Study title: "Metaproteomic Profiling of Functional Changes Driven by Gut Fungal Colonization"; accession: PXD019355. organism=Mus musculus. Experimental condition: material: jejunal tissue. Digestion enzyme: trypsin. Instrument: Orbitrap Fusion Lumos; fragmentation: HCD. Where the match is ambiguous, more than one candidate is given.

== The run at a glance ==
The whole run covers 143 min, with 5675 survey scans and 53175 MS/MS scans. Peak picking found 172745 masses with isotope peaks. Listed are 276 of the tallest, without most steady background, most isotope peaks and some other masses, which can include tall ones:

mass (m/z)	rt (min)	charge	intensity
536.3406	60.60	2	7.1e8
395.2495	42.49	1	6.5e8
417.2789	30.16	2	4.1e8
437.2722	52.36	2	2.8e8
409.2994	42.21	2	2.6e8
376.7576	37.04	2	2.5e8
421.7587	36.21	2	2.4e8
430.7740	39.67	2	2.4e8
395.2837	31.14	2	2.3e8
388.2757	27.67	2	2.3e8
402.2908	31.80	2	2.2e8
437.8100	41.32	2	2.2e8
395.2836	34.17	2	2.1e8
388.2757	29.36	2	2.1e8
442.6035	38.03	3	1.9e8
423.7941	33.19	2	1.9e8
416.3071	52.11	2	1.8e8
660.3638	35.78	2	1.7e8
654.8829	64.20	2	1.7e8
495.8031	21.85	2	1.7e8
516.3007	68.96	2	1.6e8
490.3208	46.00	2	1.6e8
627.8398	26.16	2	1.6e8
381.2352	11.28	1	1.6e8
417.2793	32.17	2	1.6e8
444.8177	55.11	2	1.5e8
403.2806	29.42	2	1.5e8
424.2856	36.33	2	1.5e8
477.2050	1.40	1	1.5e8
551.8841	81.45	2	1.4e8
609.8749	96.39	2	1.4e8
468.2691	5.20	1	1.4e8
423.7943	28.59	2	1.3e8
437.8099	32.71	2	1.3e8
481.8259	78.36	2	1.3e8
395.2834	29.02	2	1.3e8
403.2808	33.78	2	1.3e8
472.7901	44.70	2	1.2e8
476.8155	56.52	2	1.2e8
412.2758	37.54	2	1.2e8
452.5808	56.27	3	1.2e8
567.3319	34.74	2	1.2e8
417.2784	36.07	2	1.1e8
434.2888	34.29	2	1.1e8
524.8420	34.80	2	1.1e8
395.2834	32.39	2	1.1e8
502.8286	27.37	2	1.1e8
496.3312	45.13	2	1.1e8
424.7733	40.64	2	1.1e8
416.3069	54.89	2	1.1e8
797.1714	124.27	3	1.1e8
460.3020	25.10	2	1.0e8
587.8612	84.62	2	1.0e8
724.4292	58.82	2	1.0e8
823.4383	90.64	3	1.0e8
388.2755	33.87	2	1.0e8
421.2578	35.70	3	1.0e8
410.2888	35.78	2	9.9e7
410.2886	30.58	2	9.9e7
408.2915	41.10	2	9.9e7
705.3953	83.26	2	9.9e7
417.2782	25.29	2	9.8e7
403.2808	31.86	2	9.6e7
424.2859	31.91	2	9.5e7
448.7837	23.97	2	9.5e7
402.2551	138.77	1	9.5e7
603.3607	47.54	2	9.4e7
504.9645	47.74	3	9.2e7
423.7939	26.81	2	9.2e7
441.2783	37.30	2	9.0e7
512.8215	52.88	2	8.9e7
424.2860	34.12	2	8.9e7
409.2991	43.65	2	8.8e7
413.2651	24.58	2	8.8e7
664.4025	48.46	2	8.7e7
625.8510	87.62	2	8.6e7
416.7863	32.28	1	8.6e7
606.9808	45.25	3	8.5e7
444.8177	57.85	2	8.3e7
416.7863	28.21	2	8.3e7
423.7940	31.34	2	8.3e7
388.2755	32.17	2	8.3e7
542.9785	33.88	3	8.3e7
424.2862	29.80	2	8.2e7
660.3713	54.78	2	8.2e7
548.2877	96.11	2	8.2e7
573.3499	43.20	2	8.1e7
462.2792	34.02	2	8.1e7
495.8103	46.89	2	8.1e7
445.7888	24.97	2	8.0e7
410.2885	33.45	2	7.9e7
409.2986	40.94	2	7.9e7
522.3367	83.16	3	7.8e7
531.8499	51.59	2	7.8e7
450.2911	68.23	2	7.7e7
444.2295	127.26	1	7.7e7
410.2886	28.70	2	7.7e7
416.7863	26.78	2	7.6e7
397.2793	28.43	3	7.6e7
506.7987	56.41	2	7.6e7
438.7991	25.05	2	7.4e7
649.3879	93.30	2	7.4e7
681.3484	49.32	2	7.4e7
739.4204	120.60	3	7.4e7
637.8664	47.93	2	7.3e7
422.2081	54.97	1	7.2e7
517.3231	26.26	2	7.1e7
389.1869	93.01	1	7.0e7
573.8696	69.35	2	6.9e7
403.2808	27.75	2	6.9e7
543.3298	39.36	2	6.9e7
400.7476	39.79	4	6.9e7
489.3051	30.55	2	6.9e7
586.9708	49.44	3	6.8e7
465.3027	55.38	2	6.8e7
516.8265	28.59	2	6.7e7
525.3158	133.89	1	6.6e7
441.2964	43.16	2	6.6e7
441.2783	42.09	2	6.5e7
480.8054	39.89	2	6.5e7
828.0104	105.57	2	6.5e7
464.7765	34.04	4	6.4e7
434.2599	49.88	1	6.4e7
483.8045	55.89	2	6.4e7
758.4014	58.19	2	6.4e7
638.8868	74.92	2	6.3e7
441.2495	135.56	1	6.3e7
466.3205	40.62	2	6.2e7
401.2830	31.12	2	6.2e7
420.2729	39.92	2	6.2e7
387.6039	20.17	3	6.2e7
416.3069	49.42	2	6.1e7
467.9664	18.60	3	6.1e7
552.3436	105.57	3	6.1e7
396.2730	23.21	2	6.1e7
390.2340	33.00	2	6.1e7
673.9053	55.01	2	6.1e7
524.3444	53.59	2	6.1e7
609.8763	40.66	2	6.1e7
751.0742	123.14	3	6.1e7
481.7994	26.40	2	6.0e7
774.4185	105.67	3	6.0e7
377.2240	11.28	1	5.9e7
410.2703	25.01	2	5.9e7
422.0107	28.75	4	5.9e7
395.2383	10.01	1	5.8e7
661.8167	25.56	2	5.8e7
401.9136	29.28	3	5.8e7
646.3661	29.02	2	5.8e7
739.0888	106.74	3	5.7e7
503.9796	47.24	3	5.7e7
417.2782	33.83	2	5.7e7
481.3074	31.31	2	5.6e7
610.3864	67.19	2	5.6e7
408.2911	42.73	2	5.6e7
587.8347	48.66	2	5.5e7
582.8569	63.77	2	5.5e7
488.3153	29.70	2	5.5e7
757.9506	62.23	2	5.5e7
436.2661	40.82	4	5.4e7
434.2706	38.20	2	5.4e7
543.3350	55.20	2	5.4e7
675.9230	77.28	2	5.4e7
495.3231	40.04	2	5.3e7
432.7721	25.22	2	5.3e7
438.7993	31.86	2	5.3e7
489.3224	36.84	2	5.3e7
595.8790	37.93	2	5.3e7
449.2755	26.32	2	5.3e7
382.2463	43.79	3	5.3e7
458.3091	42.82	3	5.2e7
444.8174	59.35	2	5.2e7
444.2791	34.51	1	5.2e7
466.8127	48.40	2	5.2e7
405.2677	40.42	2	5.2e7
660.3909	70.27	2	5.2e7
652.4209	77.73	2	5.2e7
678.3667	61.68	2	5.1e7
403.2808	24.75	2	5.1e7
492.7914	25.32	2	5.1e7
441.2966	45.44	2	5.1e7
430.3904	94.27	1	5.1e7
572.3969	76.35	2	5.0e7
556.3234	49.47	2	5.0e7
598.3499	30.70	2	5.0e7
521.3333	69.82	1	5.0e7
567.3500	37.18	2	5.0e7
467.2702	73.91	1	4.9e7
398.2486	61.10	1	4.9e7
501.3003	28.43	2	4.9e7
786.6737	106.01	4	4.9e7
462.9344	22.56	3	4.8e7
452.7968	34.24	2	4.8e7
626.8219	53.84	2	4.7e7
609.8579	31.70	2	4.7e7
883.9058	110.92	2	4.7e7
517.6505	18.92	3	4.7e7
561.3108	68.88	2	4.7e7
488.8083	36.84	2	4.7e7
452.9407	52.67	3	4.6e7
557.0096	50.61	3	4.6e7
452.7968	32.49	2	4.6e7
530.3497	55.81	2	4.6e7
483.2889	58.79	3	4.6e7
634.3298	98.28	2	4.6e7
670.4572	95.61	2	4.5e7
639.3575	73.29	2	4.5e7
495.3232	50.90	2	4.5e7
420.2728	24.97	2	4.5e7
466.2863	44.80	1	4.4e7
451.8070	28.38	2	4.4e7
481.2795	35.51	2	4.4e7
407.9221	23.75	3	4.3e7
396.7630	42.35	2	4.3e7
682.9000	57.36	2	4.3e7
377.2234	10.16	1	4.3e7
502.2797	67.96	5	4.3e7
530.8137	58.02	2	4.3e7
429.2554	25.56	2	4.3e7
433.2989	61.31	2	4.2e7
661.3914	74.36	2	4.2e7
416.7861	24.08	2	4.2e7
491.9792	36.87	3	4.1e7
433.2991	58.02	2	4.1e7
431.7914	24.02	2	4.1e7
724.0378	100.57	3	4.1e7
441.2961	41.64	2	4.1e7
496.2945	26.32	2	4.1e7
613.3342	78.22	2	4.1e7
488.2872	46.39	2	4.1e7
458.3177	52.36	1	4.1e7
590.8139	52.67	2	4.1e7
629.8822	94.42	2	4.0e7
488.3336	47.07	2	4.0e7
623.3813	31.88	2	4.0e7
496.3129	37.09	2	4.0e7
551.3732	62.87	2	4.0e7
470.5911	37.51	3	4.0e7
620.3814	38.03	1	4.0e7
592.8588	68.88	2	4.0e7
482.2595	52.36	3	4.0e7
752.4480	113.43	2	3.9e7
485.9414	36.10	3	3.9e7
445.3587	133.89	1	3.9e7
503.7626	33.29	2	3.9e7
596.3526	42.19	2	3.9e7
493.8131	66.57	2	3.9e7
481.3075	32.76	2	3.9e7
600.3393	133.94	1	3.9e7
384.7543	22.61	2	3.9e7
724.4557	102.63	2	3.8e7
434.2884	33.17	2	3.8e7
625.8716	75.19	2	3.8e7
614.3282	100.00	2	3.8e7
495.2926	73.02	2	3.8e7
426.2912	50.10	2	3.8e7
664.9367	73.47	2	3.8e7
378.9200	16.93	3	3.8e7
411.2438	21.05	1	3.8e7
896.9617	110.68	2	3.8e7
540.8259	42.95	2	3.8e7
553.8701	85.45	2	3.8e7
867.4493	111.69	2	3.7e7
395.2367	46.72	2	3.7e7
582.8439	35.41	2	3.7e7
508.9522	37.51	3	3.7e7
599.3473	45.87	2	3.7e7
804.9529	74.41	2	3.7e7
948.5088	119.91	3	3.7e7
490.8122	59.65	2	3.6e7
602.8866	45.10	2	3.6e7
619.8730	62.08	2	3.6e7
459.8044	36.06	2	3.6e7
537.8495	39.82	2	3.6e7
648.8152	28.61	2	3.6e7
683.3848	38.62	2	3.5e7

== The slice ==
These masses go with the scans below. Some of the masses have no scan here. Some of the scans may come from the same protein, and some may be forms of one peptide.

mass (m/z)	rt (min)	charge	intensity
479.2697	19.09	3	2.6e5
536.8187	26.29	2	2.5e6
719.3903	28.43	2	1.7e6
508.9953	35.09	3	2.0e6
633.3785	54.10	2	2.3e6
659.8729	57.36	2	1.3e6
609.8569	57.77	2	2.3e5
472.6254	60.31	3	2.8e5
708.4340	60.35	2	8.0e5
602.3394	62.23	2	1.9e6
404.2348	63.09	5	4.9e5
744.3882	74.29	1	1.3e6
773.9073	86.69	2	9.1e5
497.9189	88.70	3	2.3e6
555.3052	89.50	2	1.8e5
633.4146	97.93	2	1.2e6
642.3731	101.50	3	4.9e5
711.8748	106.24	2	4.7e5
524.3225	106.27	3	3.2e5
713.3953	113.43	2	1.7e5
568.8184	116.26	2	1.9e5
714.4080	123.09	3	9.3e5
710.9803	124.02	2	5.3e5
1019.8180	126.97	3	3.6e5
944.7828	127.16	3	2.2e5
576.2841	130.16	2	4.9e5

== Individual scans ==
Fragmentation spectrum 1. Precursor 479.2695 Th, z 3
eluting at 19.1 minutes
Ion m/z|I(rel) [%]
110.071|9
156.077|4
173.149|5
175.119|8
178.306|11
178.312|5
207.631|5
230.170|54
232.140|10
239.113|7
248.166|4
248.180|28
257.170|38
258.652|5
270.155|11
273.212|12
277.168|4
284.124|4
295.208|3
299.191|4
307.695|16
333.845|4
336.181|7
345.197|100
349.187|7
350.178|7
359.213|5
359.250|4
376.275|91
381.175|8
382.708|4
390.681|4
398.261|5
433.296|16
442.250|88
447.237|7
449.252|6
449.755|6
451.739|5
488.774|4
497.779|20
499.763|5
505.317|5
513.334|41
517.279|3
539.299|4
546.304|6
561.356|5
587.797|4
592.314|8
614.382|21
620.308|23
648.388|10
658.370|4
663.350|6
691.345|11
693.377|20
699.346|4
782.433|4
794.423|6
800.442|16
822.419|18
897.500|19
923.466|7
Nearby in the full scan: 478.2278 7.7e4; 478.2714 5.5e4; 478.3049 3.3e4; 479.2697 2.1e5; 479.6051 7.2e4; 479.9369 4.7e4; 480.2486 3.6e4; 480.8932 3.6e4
Peaks accounted for:
345.20 → b1
376.28 → y1
442.25 → b2
230.17 → intact tag
513.33 → y2
257.17 → y2²⁺
614.38 → y3
497.78 → y7²⁺
693.38 → b5
897.50 → y6
822.42 → b6
800.44 → y5
307.70 → y3²⁺
110.07 → immonium H
381.18 → int(PPGE)
349.19 → int(PPPG)
239.11 → int(TH)
923.47 → b7
794.42 → a6
449.76 → y6²⁺+i
546.30 → y8²⁺
449.25 → y6²⁺
539.30 → b3
488.77 → y7-H2O²⁺
284.12 → int(PGE)
782.43 → y5-H2O
359.25 → y1-NH3
Peptide call: [TMT6plex]-DPPPGETHK[TMT6plex] - 99%

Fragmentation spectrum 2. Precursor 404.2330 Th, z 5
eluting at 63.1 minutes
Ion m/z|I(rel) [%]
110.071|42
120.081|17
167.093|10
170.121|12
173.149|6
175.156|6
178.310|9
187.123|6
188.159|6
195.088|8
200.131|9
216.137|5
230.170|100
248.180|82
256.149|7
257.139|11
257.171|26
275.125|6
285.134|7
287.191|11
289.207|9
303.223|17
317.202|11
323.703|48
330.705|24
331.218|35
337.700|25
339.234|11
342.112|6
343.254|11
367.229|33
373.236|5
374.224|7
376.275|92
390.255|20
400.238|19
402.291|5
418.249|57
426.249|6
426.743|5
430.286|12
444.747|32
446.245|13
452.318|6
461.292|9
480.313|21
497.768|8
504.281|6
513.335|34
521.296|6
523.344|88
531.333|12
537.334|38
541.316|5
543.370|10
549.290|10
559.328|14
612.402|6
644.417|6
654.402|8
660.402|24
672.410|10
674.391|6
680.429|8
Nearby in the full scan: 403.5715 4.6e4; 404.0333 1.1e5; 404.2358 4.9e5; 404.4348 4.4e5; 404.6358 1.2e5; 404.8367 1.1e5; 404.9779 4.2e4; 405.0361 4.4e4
Peaks accounted for:
230.17 → intact tag
376.28 → y1
110.07 → immonium H
537.33 → b3
513.34 → y2
367.23 → b1
444.75 → b6²⁺
257.17 → y2²⁺
337.70 → b4²⁺
480.31 → b2
120.08 → immonium F
339.23 → a1
426.25 → y5-H2O²⁺
674.39 → b4
452.32 → a2
612.40 → y3
426.74 → y5-NH3²⁺
Peptide call: [TMT6plex]-HIGHVDFLQEVHK[TMT6plex] - 99%

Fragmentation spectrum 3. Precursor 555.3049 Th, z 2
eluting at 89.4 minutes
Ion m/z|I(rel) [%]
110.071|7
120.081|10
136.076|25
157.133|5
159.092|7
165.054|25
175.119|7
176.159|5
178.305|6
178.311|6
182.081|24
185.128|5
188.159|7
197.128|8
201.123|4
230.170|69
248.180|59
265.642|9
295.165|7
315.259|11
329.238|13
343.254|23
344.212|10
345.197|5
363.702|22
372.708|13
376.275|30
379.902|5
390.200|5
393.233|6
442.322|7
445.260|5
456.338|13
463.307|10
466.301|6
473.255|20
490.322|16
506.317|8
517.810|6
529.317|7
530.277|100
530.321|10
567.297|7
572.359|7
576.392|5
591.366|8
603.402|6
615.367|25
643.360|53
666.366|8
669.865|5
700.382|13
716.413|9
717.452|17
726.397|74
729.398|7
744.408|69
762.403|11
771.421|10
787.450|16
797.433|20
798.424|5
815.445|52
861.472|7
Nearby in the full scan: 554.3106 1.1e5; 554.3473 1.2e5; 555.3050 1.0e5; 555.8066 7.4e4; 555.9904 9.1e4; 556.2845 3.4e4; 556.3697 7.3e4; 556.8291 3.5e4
Peaks accounted for:
530.28 → b3
726.40 → b5-H2O
230.17 → intact tag
744.41 → b5
643.36 → b4
815.45 → b6
136.08 → immonium Y
615.37 → a4
182.08 → y1
473.26 → b2
797.43 → b6-H2O
787.45 → a6
344.21 → b1
716.41 → a5
295.17 → y2
798.42 → b6-NH3
185.13 → int(AL)
445.26 → a2
157.13 → int(AL-CO)
Peptide call: [TMT6plex]-NEGITALY - 99%

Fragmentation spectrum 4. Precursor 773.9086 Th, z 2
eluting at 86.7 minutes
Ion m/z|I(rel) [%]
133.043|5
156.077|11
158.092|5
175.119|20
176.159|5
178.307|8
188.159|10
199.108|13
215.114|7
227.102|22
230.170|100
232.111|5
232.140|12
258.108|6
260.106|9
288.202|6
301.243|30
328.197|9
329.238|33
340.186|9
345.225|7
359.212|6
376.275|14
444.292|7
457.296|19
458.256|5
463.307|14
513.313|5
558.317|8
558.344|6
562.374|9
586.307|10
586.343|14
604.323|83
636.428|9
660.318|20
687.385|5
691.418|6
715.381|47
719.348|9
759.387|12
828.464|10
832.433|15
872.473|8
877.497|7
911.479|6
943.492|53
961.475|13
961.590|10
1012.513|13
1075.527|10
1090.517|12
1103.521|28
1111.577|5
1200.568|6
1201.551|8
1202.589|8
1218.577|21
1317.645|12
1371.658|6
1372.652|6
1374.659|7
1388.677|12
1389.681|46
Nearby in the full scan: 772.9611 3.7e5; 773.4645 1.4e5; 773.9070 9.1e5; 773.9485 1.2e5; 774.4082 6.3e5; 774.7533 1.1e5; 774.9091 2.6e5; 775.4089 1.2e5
Peaks accounted for:
230.17 → intact tag
604.32 → y5
943.49 → b6
715.38 → b4
329.24 → b1
301.24 → a1
1103.52 → b7
1218.58 → y10
175.12 → y1
457.30 → b2
832.43 → y7
586.34 → b3
961.48 → y8
232.14 → y2
1090.52 → y9
828.46 → b5
1075.53 → a7
719.35 → y6
328.20 → y3-NH3
260.11 → int(C[Carbamidomethyl]V)
1202.59 → b8
1201.55 → y10-NH3
444.29 → y4
215.11 → y2-NH3
345.23 → y3
258.11 → int(QE)
558.34 → a3
1200.57 → y10-H2O
687.39 → a4
232.11 → int(C[Carbamidomethyl]V-CO)
133.04 → immonium C(cam)
158.09 → y1-NH3
Peptide call: [TMT6plex]-VQEEIDC[Carbamidomethyl]VIGR - 99%

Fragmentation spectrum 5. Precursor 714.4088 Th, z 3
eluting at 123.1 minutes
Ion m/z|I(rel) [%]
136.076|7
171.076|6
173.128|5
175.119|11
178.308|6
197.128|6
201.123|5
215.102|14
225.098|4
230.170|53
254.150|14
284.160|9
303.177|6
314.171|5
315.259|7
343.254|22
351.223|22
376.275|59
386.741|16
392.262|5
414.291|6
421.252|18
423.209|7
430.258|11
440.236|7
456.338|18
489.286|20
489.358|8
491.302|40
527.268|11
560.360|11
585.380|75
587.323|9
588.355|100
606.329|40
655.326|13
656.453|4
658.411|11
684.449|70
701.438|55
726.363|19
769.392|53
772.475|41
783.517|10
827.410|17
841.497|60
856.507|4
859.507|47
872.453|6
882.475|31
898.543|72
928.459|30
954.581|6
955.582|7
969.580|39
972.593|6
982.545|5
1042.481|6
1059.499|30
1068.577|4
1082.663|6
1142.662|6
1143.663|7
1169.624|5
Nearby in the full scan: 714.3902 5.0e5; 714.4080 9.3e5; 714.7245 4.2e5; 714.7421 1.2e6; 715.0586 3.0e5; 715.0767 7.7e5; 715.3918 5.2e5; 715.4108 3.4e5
Peaks accounted for:
588.36 → b4
841.50 → b7-H2O
376.28 → y1
701.44 → b5
230.17 → intact tag
769.39 → y4
859.51 → b7
772.48 → b6
491.30 → y2
606.33 → y3
882.48 → y5
489.29 → b3
560.36 → a4
136.08 → immonium Y
1143.66 → b10-H2O+i
1142.66 → b10-H2O
972.59 → b8
954.58 → b8-H2O
173.13 → int(TV-CO)
1169.62 → y8
201.12 → int(TV)
1068.58 → y7
Peptide call: [TMT6plex]-GTTVIASLTSVLYDDK[TMT6plex] - 99%

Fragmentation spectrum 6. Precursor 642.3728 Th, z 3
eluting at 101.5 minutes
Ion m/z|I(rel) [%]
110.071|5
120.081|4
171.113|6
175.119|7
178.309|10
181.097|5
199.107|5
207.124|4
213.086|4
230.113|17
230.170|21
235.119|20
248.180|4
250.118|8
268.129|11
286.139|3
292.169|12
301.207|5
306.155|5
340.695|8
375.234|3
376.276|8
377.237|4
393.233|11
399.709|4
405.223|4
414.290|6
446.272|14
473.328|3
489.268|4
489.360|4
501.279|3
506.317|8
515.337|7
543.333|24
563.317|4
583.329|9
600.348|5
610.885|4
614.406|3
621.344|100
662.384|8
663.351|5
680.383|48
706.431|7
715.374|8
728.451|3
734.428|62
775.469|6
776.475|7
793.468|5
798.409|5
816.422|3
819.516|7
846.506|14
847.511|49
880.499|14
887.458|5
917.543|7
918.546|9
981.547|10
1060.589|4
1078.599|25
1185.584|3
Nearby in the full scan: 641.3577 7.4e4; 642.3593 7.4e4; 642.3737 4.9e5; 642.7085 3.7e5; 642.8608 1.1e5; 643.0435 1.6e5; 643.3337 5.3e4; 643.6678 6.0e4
Peaks accounted for:
621.34 → b3
734.43 → b4
847.51 → b5
680.38 → y6
1078.60 → y10
230.17 → intact tag
235.12 → int(PH)
880.50 → y8
446.27 → y4
292.17 → y5²⁺
268.13 → int(PTS-H2O)
393.23 → b1
981.55 → y9
583.33 → y5
506.32 → b2
340.70 → y6²⁺
819.52 → a5
175.12 → y1
706.43 → a4
171.11 → int(AV)
181.10 → int(PT-H2O)
306.16 → int(PHA)
793.47 → y7
663.35 → y6-NH3
110.07 → immonium H
199.11 → int(PT)
1060.59 → y10-H2O
405.22 → int(PHAV)
207.12 → int(PH-CO)
375.23 → y3
286.14 → int(PTS)
Peptide call: [TMT6plex]-YIDLLPTSLPHAVTR - 99%

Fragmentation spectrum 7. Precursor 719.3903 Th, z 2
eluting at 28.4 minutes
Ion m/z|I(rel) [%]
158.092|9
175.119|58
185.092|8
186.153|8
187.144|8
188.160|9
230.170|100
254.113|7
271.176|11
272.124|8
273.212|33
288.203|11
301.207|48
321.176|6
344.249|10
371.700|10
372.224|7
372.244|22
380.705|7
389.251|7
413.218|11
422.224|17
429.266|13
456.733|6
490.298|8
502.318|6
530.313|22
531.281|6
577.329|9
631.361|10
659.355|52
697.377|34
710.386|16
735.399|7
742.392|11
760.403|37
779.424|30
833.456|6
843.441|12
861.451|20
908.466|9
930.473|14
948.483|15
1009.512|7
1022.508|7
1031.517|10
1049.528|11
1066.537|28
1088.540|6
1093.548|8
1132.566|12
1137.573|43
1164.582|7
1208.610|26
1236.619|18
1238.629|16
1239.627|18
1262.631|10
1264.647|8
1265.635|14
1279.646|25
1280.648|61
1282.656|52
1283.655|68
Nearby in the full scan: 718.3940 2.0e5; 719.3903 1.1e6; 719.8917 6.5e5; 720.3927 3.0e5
Peaks accounted for:
230.17 → intact tag
175.12 → y1
659.36 → b5
301.21 → b1
1137.57 → y11
760.40 → b6
273.21 → a1
779.42 → y7
1066.54 → y10
372.24 → b2
530.31 → b4
861.45 → b7
710.39 → parent-H2O²⁺
948.48 → b8
930.47 → b8-H2O
429.27 → b3
1132.57 → b10-H2O
843.44 → b7-H2O
271.18 → y2-NH3
742.39 → b6-H2O
1049.53 → b9
288.20 → y2
1031.52 → b9-H2O
631.36 → a5
344.25 → a2
158.09 → y1-NH3
577.33 → y5
908.47 → y8
490.30 → y4
372.22 → y3-NH3
389.25 → y3
1009.51 → y9
502.32 → a4
833.46 → a7
Peptide call: [TMT6plex]-AAGTETTSTTLR - 99%

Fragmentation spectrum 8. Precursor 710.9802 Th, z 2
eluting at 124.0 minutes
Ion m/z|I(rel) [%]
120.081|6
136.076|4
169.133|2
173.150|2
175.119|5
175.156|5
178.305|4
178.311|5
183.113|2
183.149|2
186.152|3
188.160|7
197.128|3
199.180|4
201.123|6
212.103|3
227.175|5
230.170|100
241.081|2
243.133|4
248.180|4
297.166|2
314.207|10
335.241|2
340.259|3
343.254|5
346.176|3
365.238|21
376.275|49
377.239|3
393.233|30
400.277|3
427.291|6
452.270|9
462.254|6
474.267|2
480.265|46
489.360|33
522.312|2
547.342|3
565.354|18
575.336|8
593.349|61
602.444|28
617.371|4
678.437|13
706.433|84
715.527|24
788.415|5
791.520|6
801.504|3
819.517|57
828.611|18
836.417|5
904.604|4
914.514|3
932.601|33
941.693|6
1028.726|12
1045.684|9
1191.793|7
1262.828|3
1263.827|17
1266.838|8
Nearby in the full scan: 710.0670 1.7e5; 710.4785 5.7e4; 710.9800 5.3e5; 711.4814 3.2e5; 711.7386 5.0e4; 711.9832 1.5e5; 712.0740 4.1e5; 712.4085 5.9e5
Peaks accounted for:
230.17 → intact tag
706.43 → b4
593.35 → b3
819.52 → b5
376.28 → y1
480.27 → b2
489.36 → y2
932.60 → b6
393.23 → b1
602.44 → y3
715.53 → y4
365.24 → a1
565.35 → a3
828.61 → y5
678.44 → a4
1028.73 → y7
314.21 → int(SLL)
452.27 → a2
1045.68 → b7
575.34 → b3-H2O
462.25 → b2-H2O
201.12 → int(SL)
941.69 → y6
791.52 → a5
427.29 → int(SLLL)
227.18 → int(LL)
904.60 → a6
199.18 → int(LL-CO)
136.08 → immonium Y
340.26 → int(LLL)
801.50 → b5-H2O
183.11 → int(SL-H2O)
Peptide call: [TMT6plex]-YSLLLLLK[TMT6plex] - 99%

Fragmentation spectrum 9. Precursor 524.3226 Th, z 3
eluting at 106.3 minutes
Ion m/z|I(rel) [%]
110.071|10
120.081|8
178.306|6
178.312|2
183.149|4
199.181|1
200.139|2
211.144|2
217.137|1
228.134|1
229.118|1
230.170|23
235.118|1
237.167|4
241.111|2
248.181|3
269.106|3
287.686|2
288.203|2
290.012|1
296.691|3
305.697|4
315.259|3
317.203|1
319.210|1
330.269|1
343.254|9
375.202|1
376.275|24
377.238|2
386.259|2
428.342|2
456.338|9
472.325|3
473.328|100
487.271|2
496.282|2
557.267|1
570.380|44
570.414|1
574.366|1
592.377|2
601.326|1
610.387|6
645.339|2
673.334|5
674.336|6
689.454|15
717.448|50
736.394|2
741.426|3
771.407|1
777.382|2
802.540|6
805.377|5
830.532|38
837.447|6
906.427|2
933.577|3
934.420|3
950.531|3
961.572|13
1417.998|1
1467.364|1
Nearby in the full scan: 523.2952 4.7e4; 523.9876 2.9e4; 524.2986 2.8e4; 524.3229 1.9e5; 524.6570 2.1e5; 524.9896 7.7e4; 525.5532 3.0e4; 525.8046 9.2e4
Peaks accounted for:
473.33 → y2
717.45 → b4
570.38 → b3
830.53 → b5
376.28 → y1
230.17 → intact tag
689.45 → a4
961.57 → b6
110.07 → immonium H
456.34 → b2
343.25 → b1
120.08 → immonium F
610.39 → y3
802.54 → a5
237.17 → y2²⁺
305.70 → y3²⁺
315.26 → a1
741.43 → y4
933.58 → a6
269.11 → int(MH)
241.11 → int(MH-CO)
200.14 → int(LN-CO)
592.38 → y3-H2O
428.34 → a2
235.12 → int(HP)
375.20 → int(LNF)
228.13 → int(LN)
Peptide call: [TMT6plex]-ILNFLMHPK[TMT6plex] - 99%

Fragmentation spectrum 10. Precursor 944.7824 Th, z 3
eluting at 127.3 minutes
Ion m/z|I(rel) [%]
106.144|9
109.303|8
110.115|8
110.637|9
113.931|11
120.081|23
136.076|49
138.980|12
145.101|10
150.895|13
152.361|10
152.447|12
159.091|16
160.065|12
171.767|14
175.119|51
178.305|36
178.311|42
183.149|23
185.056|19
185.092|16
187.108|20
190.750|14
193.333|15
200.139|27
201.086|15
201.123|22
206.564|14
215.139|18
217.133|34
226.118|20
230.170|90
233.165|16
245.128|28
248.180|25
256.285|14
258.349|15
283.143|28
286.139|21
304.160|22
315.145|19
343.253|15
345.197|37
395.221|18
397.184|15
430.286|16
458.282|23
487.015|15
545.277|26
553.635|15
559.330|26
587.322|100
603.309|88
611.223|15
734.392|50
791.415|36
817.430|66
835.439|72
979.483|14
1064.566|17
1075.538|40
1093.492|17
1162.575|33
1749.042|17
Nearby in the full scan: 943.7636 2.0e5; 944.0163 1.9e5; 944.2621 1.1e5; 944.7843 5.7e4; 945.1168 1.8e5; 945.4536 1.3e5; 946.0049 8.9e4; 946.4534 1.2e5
Peaks accounted for:
587.32 → b3
230.17 → intact tag
603.31 → y5
835.44 → b5
817.43 → b5-H2O
175.12 → y1
734.39 → b4
136.08 → immonium Y
1075.54 → y9
345.20 → b1
217.13 → int(PF-CO)
1162.58 → y10
245.13 → int(PF)
559.33 → a3
120.08 → immonium F
458.28 → b2
304.16 → y2
286.14 → int(LDG)
187.11 → int(VS)
215.14 → int(TI)
430.29 → a2
185.09 → int(SP)
Peptide call: [TMT6plex]-DLEFTIYDDDDVSPFLDGLEER - 90%

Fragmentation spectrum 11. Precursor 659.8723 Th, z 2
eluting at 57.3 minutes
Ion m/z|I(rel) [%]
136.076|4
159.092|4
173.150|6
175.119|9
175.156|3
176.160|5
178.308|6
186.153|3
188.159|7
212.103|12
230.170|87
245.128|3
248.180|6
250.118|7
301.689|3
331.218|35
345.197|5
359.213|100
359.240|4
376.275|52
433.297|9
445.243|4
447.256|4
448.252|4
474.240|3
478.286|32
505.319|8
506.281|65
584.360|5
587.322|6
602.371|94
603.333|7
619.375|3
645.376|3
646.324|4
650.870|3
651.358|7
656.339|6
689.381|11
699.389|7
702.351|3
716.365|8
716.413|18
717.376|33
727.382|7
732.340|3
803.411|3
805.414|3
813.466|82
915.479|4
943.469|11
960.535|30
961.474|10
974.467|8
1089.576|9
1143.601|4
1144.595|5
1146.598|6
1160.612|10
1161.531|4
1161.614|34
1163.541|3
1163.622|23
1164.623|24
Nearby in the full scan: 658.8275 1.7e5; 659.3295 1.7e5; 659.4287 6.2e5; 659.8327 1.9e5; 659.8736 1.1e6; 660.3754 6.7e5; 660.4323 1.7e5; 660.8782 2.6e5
Peaks accounted for:
359.21 → b1
602.37 → y3
230.17 → intact tag
813.47 → y5
506.28 → b2
376.28 → y1
331.22 → a1
717.38 → b4
478.29 → a2
960.54 → y6
716.41 → y4
212.10 → int(PN)
689.38 → a4
943.47 → b6
505.32 → y2
651.36 → parent-NH3²⁺
603.33 → b3
699.39 → y4-NH3
584.36 → y3-H2O
915.48 → a6
650.87 → parent-H2O²⁺
245.13 → int(FP)
Peptide call: [TMT6plex]-EFPNPEK[TMT6plex] - 99%

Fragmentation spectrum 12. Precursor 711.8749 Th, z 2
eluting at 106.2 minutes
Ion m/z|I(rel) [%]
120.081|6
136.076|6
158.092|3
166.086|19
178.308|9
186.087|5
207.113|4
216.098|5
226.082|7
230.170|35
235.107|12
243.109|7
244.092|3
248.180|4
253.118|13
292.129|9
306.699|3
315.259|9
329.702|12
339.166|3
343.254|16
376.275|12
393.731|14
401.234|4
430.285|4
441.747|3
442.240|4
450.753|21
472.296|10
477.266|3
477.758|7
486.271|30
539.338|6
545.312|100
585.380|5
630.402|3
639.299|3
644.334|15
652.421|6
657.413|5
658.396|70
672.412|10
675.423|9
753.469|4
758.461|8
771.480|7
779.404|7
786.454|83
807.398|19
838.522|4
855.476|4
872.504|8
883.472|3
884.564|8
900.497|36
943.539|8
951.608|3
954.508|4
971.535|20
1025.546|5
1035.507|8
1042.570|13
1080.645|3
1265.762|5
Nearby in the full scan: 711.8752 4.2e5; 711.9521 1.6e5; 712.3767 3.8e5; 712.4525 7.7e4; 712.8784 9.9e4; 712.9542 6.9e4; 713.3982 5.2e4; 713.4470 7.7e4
Peaks accounted for:
545.31 → b3
786.45 → b5
658.40 → b4
900.50 → b6
230.17 → intact tag
971.54 → b7
166.09 → y1
343.25 → b1
253.12 → y2
1042.57 → b8
235.11 → y2-H2O
292.13 → y3-H2O
315.26 → a1
758.46 → a5
943.54 → a7
872.50 → a6
243.11 → int(QN)
120.08 → immonium F
186.09 → int(NA)
216.10 → int(AGS)
1025.55 → b8-NH3
430.29 → b2
954.51 → b7-NH3
630.40 → a4
883.47 → b6-NH3
158.09 → int(NA-CO)
Peptide call: [TMT6plex]-LSDLQNAAAGSF - 99%

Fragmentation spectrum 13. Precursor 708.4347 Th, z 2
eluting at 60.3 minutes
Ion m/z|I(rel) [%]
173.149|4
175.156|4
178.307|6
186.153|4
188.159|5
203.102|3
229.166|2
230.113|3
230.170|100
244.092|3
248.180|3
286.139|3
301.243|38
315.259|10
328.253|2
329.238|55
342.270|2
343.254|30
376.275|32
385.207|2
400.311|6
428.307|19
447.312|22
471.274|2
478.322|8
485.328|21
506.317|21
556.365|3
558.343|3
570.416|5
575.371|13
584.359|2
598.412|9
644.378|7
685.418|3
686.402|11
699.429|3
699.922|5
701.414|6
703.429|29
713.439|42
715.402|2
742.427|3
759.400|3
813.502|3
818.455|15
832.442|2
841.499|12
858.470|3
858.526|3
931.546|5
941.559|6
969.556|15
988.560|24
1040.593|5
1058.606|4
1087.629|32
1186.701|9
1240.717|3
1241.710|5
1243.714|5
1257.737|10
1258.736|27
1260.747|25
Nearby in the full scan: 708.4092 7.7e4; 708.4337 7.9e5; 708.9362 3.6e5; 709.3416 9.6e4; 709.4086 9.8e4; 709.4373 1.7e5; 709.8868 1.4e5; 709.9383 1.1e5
Peaks accounted for:
230.17 → intact tag
329.24 → b1
713.44 → b5
301.24 → a1
376.28 → y1
1087.63 → y8
703.43 → y4
988.56 → y7
447.31 → y2
485.33 → b3
428.31 → b2
969.56 → b7
818.46 → y5
575.37 → y3
841.50 → b6
686.40 → y4-NH3
598.41 → b4
400.31 → a2
941.56 → a7
931.55 → y6
570.42 → a4
1040.59 → b8
699.92 → parent-NH3²⁺
813.50 → a6
558.34 → y3-NH3
685.42 → y4-H2O
244.09 → int(DQ)
699.43 → parent-H2O²⁺
286.14 → int(GLD)
385.21 → int(VGLD)
Peptide call: [TMT6plex]-VVGLDQQAK[TMT6plex] - 99%

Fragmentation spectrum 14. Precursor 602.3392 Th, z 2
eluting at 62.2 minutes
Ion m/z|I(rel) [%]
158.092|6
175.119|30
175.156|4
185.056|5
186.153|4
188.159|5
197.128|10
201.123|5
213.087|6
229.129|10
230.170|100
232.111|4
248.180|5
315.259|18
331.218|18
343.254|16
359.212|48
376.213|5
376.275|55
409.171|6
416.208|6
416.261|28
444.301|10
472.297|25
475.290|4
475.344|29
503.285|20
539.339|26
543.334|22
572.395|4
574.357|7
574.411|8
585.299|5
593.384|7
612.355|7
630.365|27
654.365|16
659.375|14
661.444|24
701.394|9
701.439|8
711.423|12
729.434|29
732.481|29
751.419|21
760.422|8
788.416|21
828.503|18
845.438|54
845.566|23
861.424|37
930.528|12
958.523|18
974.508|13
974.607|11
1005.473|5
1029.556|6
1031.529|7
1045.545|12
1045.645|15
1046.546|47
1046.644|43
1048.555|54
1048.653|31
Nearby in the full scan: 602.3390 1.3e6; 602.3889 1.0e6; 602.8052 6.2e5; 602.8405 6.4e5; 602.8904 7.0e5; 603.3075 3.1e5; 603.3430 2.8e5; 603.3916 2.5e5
Peaks accounted for:
230.17 → intact tag
845.44 → b6
861.42 → y8
175.12 → y1
416.26 → y4
788.42 → b5
503.29 → b2
315.26 → a1
958.52 → b7
343.25 → b1
659.38 → b4
930.53 → a7
229.13 → y2-NH3
701.39 → y7
760.42 → a5
574.36 → a3
1029.56 → b8
158.09 → y1-NH3
585.30 → y6-NH3
475.29 → a2
Peptide call: [TMT6plex]-IC[Carbamidomethyl]VGEGLAR - 99%
Further peaks fit a co-eluting peptide: [TMT6plex]-EIASVVK[TMT6plex] (2+, m/z 602.39): y1 376.28, b2 472.30, y2 475.34, b3 543.33, y3 574.41, b4 630.37, y4 661.44, b5 729.43, y5 732.48, b6 828.50, y6 845.57

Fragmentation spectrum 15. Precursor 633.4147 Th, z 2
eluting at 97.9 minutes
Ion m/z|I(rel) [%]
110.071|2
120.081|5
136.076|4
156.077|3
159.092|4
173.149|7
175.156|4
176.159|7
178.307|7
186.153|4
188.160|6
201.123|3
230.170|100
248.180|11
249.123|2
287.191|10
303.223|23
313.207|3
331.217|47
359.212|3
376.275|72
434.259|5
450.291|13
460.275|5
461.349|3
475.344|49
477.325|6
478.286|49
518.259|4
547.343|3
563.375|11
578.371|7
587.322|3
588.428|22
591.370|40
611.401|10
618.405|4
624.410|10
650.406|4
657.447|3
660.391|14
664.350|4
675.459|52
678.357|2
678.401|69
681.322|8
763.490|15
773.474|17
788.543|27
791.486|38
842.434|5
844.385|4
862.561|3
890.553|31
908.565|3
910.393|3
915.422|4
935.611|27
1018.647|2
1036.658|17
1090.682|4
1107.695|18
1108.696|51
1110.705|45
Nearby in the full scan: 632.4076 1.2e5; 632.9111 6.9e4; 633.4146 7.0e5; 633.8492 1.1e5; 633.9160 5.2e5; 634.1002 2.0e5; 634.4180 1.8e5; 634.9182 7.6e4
Peaks accounted for:
230.17 → intact tag
376.28 → y1
678.40 → b4
675.46 → y4
475.34 → y2
478.29 → b2
331.22 → b1
591.37 → b3
791.49 → b5
890.55 → b6
935.61 → y6
788.54 → y5
303.22 → a1
588.43 → y3
773.47 → b5-H2O
763.49 → a5
660.39 → b4-H2O
450.29 → a2
563.38 → a3
624.41 → parent-H2O²⁺
460.28 → b2-H2O
120.08 → immonium F
650.41 → a4
201.12 → int(LS)
657.45 → y4-H2O
862.56 → a6
Peptide call: [TMT6plex]-TFLSIVK[TMT6plex] - 99%

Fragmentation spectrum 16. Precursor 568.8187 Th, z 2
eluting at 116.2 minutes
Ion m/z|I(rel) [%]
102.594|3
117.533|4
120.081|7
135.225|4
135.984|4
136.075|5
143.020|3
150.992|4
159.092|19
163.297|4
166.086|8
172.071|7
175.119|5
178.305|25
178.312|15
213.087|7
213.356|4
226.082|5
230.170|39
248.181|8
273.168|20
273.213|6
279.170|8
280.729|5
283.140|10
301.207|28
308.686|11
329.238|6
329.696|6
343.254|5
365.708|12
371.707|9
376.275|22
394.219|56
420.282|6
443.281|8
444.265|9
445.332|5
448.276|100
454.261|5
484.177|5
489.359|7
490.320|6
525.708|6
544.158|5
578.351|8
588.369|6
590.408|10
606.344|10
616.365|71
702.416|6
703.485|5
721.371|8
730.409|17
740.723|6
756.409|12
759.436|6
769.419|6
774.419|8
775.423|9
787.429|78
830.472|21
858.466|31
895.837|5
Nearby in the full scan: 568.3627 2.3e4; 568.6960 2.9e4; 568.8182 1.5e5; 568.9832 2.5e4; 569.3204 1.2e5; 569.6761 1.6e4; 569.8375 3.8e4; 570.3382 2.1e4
Peaks accounted for:
448.28 → b2
787.43 → b6
616.37 → b4
230.17 → intact tag
858.47 → b7
301.21 → b1
830.47 → a7
730.41 → b5
283.14 → int(PAN)
279.17 → y2
166.09 → y1
172.07 → int(NG)
120.08 → immonium F
759.44 → a6
769.42 → b6-H2O
702.42 → a5
273.21 → a1
588.37 → a4
420.28 → a2
Peptide call: [TMT6plex]-AFPANGALF - 99%

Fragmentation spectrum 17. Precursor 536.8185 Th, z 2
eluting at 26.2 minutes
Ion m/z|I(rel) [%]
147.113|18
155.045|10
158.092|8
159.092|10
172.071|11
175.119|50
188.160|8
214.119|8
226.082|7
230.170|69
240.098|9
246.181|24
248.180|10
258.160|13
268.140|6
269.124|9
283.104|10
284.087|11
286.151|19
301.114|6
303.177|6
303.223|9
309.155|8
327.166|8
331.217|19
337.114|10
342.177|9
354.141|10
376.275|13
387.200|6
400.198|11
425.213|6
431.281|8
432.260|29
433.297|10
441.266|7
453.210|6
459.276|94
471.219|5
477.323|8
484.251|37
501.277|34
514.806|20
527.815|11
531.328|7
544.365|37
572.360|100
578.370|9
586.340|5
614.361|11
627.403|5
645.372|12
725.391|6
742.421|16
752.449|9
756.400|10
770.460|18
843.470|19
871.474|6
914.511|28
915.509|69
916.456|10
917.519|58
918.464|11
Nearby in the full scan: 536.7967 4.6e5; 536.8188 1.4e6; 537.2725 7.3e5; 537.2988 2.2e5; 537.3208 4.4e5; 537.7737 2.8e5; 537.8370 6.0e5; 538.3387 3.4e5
Peaks accounted for:
572.36 → b3
459.28 → b2
230.17 → intact tag
175.12 → y1
484.25 → y4-NH3
544.37 → a3
501.28 → y4
331.22 → b1
286.15 → y2-NH3
770.46 → b5
742.42 → y6
527.82 → parent-H2O²⁺
614.36 → y5
303.22 → a1
752.45 → b5-H2O
431.28 → a2
309.16 → int(PTQ-H2O)
327.17 → int(PTQ)
158.09 → y1-NH3
441.27 → b2-H2O
387.20 → y3-NH3
725.39 → y6-NH3
303.18 → y2
Peptide call: [TMT6plex]-TQIPTQR - 98%

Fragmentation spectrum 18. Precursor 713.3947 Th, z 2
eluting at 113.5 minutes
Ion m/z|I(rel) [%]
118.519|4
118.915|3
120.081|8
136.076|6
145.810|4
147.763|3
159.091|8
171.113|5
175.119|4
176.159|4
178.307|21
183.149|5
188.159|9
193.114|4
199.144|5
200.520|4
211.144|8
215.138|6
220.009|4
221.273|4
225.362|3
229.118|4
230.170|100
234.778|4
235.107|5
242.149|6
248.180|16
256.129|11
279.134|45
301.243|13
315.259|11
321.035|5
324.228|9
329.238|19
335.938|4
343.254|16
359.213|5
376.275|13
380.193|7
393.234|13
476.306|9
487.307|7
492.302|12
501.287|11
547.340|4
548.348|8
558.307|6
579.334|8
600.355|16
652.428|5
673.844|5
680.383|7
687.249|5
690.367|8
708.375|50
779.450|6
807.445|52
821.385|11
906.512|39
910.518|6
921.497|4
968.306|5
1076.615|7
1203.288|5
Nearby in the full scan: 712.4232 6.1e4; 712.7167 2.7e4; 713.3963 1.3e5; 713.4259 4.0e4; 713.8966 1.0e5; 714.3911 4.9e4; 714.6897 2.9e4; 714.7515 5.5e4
Peaks accounted for:
230.17 → intact tag
807.45 → b5
708.38 → b4
279.13 → y2
906.51 → b6
393.23 → b1
492.30 → b2
690.37 → b4-H2O
579.33 → b3
680.38 → a4
1076.62 → b8
242.15 → int(IGA)
779.45 → a5
136.08 → immonium Y
Peptide call: [TMT6plex]-YVSEVVIGAPY - 99%

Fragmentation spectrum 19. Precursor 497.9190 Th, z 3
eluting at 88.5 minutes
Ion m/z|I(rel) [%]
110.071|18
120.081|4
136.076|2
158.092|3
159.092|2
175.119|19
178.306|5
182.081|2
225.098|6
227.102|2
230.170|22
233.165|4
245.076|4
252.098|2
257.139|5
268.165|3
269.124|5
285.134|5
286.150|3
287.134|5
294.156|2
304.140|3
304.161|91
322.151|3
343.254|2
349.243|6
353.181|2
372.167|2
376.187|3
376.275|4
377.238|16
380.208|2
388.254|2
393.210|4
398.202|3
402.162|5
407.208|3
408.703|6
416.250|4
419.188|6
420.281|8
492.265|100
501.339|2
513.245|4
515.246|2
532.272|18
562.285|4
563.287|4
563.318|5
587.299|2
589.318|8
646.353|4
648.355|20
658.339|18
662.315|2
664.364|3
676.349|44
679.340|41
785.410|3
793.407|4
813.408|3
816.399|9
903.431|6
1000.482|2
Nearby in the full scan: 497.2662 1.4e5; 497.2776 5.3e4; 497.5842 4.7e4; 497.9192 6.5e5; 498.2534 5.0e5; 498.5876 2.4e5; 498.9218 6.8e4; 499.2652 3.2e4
Peaks accounted for:
492.27 → b2
304.16 → y2
676.35 → b4
679.34 → y5
230.17 → intact tag
648.36 → a4
175.12 → y1
532.27 → y4
110.07 → immonium H
658.34 → b4-H2O
377.24 → b1
816.40 → y6
589.32 → b3
408.70 → y6²⁺
349.24 → a1
419.19 → y3
903.43 → y7
225.10 → int(SH)
402.16 → y3-NH3
287.13 → y2-NH3
257.14 → int(HF-CO)
285.13 → int(HF)
120.08 → immonium F
513.25 → int(HFLD)
245.08 → int(DE)
304.14 → int(PSH-H2O)
398.20 → b5-H2O²⁺
376.19 → int(FLD)
785.41 → a5
322.15 → int(PSH)
813.41 → b5
158.09 → y1-NH3
286.15 → y2-H2O
407.21 → b5²⁺
372.17 → int(SHF)
662.32 → y5-NH3
515.25 → y4-NH3
1000.48 → y8
Peptide call: [TMT6plex]-FDPSHFLDER - 99%

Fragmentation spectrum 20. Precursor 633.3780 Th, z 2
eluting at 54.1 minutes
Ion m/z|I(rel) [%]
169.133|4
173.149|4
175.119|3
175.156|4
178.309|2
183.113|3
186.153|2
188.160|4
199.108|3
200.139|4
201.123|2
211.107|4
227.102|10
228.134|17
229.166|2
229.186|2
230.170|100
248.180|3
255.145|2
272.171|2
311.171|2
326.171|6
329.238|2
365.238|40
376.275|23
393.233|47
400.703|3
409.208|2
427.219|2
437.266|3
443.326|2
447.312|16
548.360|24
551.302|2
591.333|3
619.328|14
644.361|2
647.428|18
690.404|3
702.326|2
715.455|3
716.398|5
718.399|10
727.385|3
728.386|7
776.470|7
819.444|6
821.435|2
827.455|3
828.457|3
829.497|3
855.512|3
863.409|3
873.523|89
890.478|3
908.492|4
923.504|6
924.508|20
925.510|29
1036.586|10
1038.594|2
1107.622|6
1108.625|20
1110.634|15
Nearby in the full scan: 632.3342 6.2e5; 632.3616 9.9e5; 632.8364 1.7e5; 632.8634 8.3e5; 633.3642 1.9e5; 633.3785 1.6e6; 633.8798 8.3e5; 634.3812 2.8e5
Peaks accounted for:
230.17 → intact tag
873.52 → y6
393.23 → b1
365.24 → a1
548.36 → y3
376.28 → y1
647.43 → y4
447.31 → y2
619.33 → b3
718.40 → b4
227.10 → int(PE)
776.47 → y5
819.44 → b5
326.17 → int(PEV)
199.11 → int(PE-CO)
591.33 → a3
690.40 → a4
183.11 → int(VT-H2O)
890.48 → b6
855.51 → y6-H2O
437.27 → y6²⁺
427.22 → int(PEVT)
201.12 → int(VT)
Peptide call: [TMT6plex]-YPEVTAK[TMT6plex] - 99%

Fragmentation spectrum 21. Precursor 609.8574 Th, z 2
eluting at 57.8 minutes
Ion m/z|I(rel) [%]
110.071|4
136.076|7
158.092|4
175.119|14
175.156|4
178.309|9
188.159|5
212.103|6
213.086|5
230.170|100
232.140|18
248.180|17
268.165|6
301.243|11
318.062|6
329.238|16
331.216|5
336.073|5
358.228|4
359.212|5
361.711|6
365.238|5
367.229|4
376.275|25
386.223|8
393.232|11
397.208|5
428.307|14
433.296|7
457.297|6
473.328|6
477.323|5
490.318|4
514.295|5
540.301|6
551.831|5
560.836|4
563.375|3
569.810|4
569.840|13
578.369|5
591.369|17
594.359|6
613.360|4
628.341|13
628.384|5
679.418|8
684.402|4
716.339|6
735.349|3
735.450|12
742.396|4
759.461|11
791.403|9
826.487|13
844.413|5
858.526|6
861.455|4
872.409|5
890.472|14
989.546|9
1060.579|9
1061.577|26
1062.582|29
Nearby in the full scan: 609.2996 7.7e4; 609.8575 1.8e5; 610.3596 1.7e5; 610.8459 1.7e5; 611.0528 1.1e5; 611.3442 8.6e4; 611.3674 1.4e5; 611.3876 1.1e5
Peaks accounted for:
230.17 → intact tag
232.14 → y2
591.37 → b3
329.24 → b1
175.12 → y1
890.47 → y8
428.31 → b2
628.34 → y6
301.24 → a1
759.46 → b5
791.40 → y7
136.08 → immonium Y
858.53 → b6
268.17 → int(PAV)
397.21 → int(PAVE)
158.09 → y1-NH3
563.38 → a3
Peptide call: [TMT6plex]-VVYPAVEGR - 99%

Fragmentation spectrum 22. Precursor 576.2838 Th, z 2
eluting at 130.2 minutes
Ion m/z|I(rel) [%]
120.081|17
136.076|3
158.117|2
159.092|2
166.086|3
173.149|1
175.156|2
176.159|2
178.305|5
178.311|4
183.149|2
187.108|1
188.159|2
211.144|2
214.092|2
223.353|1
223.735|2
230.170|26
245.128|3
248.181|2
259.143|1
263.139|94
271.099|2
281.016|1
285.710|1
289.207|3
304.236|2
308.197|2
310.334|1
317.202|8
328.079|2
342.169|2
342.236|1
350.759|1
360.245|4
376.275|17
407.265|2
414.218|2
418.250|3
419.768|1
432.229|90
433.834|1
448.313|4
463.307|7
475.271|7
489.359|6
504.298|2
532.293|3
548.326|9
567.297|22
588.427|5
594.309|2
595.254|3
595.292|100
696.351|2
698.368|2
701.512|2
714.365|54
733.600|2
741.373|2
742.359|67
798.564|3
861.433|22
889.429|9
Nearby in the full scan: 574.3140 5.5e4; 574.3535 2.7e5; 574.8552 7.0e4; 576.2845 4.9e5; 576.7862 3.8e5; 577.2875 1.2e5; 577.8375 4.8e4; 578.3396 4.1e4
Peaks accounted for:
595.29 → b3
263.14 → y2
432.23 → b2
742.36 → b4
714.37 → a4
230.17 → intact tag
861.43 → a5
567.30 → a3
120.08 → immonium F
889.43 → b5
317.20 → b1
136.08 → immonium Y
166.09 → y1
245.13 → y2-H2O
289.21 → a1
414.22 → b2-H2O
Peptide call: [TMT6plex]-SDYFFPF - 98%

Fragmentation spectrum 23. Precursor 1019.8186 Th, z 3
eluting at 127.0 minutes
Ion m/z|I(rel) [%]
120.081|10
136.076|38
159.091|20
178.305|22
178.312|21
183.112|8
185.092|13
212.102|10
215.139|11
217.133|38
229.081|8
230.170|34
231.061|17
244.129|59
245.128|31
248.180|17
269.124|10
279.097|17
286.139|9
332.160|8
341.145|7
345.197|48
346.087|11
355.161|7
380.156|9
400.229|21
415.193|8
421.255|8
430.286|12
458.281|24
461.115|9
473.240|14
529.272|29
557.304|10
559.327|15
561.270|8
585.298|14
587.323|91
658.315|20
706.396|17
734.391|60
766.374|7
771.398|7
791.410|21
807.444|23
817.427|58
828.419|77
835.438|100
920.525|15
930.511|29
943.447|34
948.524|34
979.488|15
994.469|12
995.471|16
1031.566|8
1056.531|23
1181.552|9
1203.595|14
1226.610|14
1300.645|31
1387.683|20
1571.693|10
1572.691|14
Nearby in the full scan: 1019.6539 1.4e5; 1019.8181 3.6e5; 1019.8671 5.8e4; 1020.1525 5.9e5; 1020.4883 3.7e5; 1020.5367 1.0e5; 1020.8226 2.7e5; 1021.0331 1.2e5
Against scan 10, the neutral mass is about 225.11 Da heavier. The peaks in common include that scan's b1, b2, b3, b4 and b5. Shifted by that mass: that scan's y1 to 400.23 (y3 here), y2 to 529.27 (y4 here), y5 to 828.42 (y7 here), y9 to 1300.65 (y11 here), y10 to 1387.68 (y12 here).
Peaks accounted for:
835.44 → b5
587.32 → b3
828.42 → y7
734.39 → b4
244.13 → y2
817.43 → b5-H2O
345.20 → b1
217.13 → int(PF-CO)
136.08 → immonium Y
943.45 → y8
948.52 → b6
230.17 → intact tag
245.13 → int(PF)
1300.65 → y11
529.27 → y4
930.51 → b6-H2O
458.28 → b2
1056.53 → y9
807.44 → a5
400.23 → y3
658.32 → y5
1387.68 → y12
706.40 → a4
231.06 → int(DD)
279.10 → int(YD)
920.53 → a6
559.33 → a3
1572.69 → b11+i
1203.60 → y10
473.24 → int(PFLD)
1226.61 → b8
185.09 → int(SP)
430.29 → a2
215.14 → int(TI)
346.09 → int(DDD)
1571.69 → b11
120.08 → immonium F
461.12 → int(DDDD)
286.14 → int(LDG)
415.19 → int(EER)
332.16 → int(SPF)
771.40 → y6
Peptide call: [TMT6plex]-DLEFTIYDDDDVSPFLDGLEERPQ - 99%

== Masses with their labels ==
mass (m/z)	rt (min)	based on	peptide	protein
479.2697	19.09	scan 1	[TMT6plex]-DPPPGETHK[TMT6plex]	Rras
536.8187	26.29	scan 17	[TMT6plex]-TQIPTQR	Psma1
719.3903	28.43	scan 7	[TMT6plex]-AAGTETTSTTLR	Cyp2c65 (or a close relative)
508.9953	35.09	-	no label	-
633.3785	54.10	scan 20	[TMT6plex]-YPEVTAK[TMT6plex]	Cyp2c65
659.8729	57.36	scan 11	[TMT6plex]-EFPNPEK[TMT6plex]	Cyp2c65 (or a close relative)
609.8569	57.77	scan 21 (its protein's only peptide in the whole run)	[TMT6plex]-VVYPAVEGR	Nt5e (rests on one peptide)
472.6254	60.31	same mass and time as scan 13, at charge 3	[TMT6plex]-VVGLDQQAK[TMT6plex]	Slc25a15
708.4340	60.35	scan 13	[TMT6plex]-VVGLDQQAK[TMT6plex]	Slc25a15
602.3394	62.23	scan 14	[TMT6plex]-IC[Carbamidomethyl]VGEGLAR	Cyp2c65
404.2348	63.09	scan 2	[TMT6plex]-HIGHVDFLQEVHK[TMT6plex]	Pcyt2
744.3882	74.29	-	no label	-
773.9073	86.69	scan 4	[TMT6plex]-VQEEIDC[Carbamidomethyl]VIGR	Cyp2c65
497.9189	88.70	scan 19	[TMT6plex]-FDPSHFLDER	Cyp2c65
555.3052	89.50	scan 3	[TMT6plex]-NEGITALY	Slc25a15
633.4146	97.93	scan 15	[TMT6plex]-TFLSIVK[TMT6plex]	Slc25a15
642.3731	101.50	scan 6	[TMT6plex]-YIDLLPTSLPHAVTR	Cyp2c65
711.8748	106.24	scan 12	[TMT6plex]-LSDLQNAAAGSF	Slc25a15
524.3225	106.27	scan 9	[TMT6plex]-ILNFLMHPK[TMT6plex]	Dek
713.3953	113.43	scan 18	[TMT6plex]-YVSEVVIGAPY	Pcyt2
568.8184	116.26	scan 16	[TMT6plex]-AFPANGALF	Slc25a15
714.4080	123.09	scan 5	[TMT6plex]-GTTVIASLTSVLYDDK[TMT6plex]	Cyp2c65
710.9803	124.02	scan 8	[TMT6plex]-YSLLLLLK[TMT6plex]	Cyp2c65
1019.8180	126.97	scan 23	[TMT6plex]-DLEFTIYDDDDVSPFLDGLEERPQ	Psma1
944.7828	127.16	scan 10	[TMT6plex]-DLEFTIYDDDDVSPFLDGLEER	Psma1
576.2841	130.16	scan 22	[TMT6plex]-SDYFFPF	Cyp2c65

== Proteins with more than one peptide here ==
- Scans 2 and 18: 2 peptides of Ethanolamine-phosphate cytidylyltransferase (Pcyt2, Q922E4). These scans cover residues 244-256 and 298-308 of its 404 residues.
- Scans 3, 12, 13, 15 and 16: 5 peptides of Mitochondrial ornithine transporter 1 (Slc25a15, Q9WVD5). These scans cover residues 95-115, 252-266 and 276-284 of its 301 residues.
- Scans 4, 5, 6, 7, 8, 11, 14, 19, 20 and 22: 10 peptides of unspecific monooxygenase (Cyp2c65, Q148B1). These scans cover residues 296-333, 358-372, 384-416, 422-428 and 434-442 of its 490 residues. 2 of the peptides could also come from a close relative.
- Scans 10, 17 and 23: 3 peptides of Proteasome subunit alpha type-1 (Psma1, Q9R1P4). These scans cover residues 116-122 and 218-241 of its 263 residues.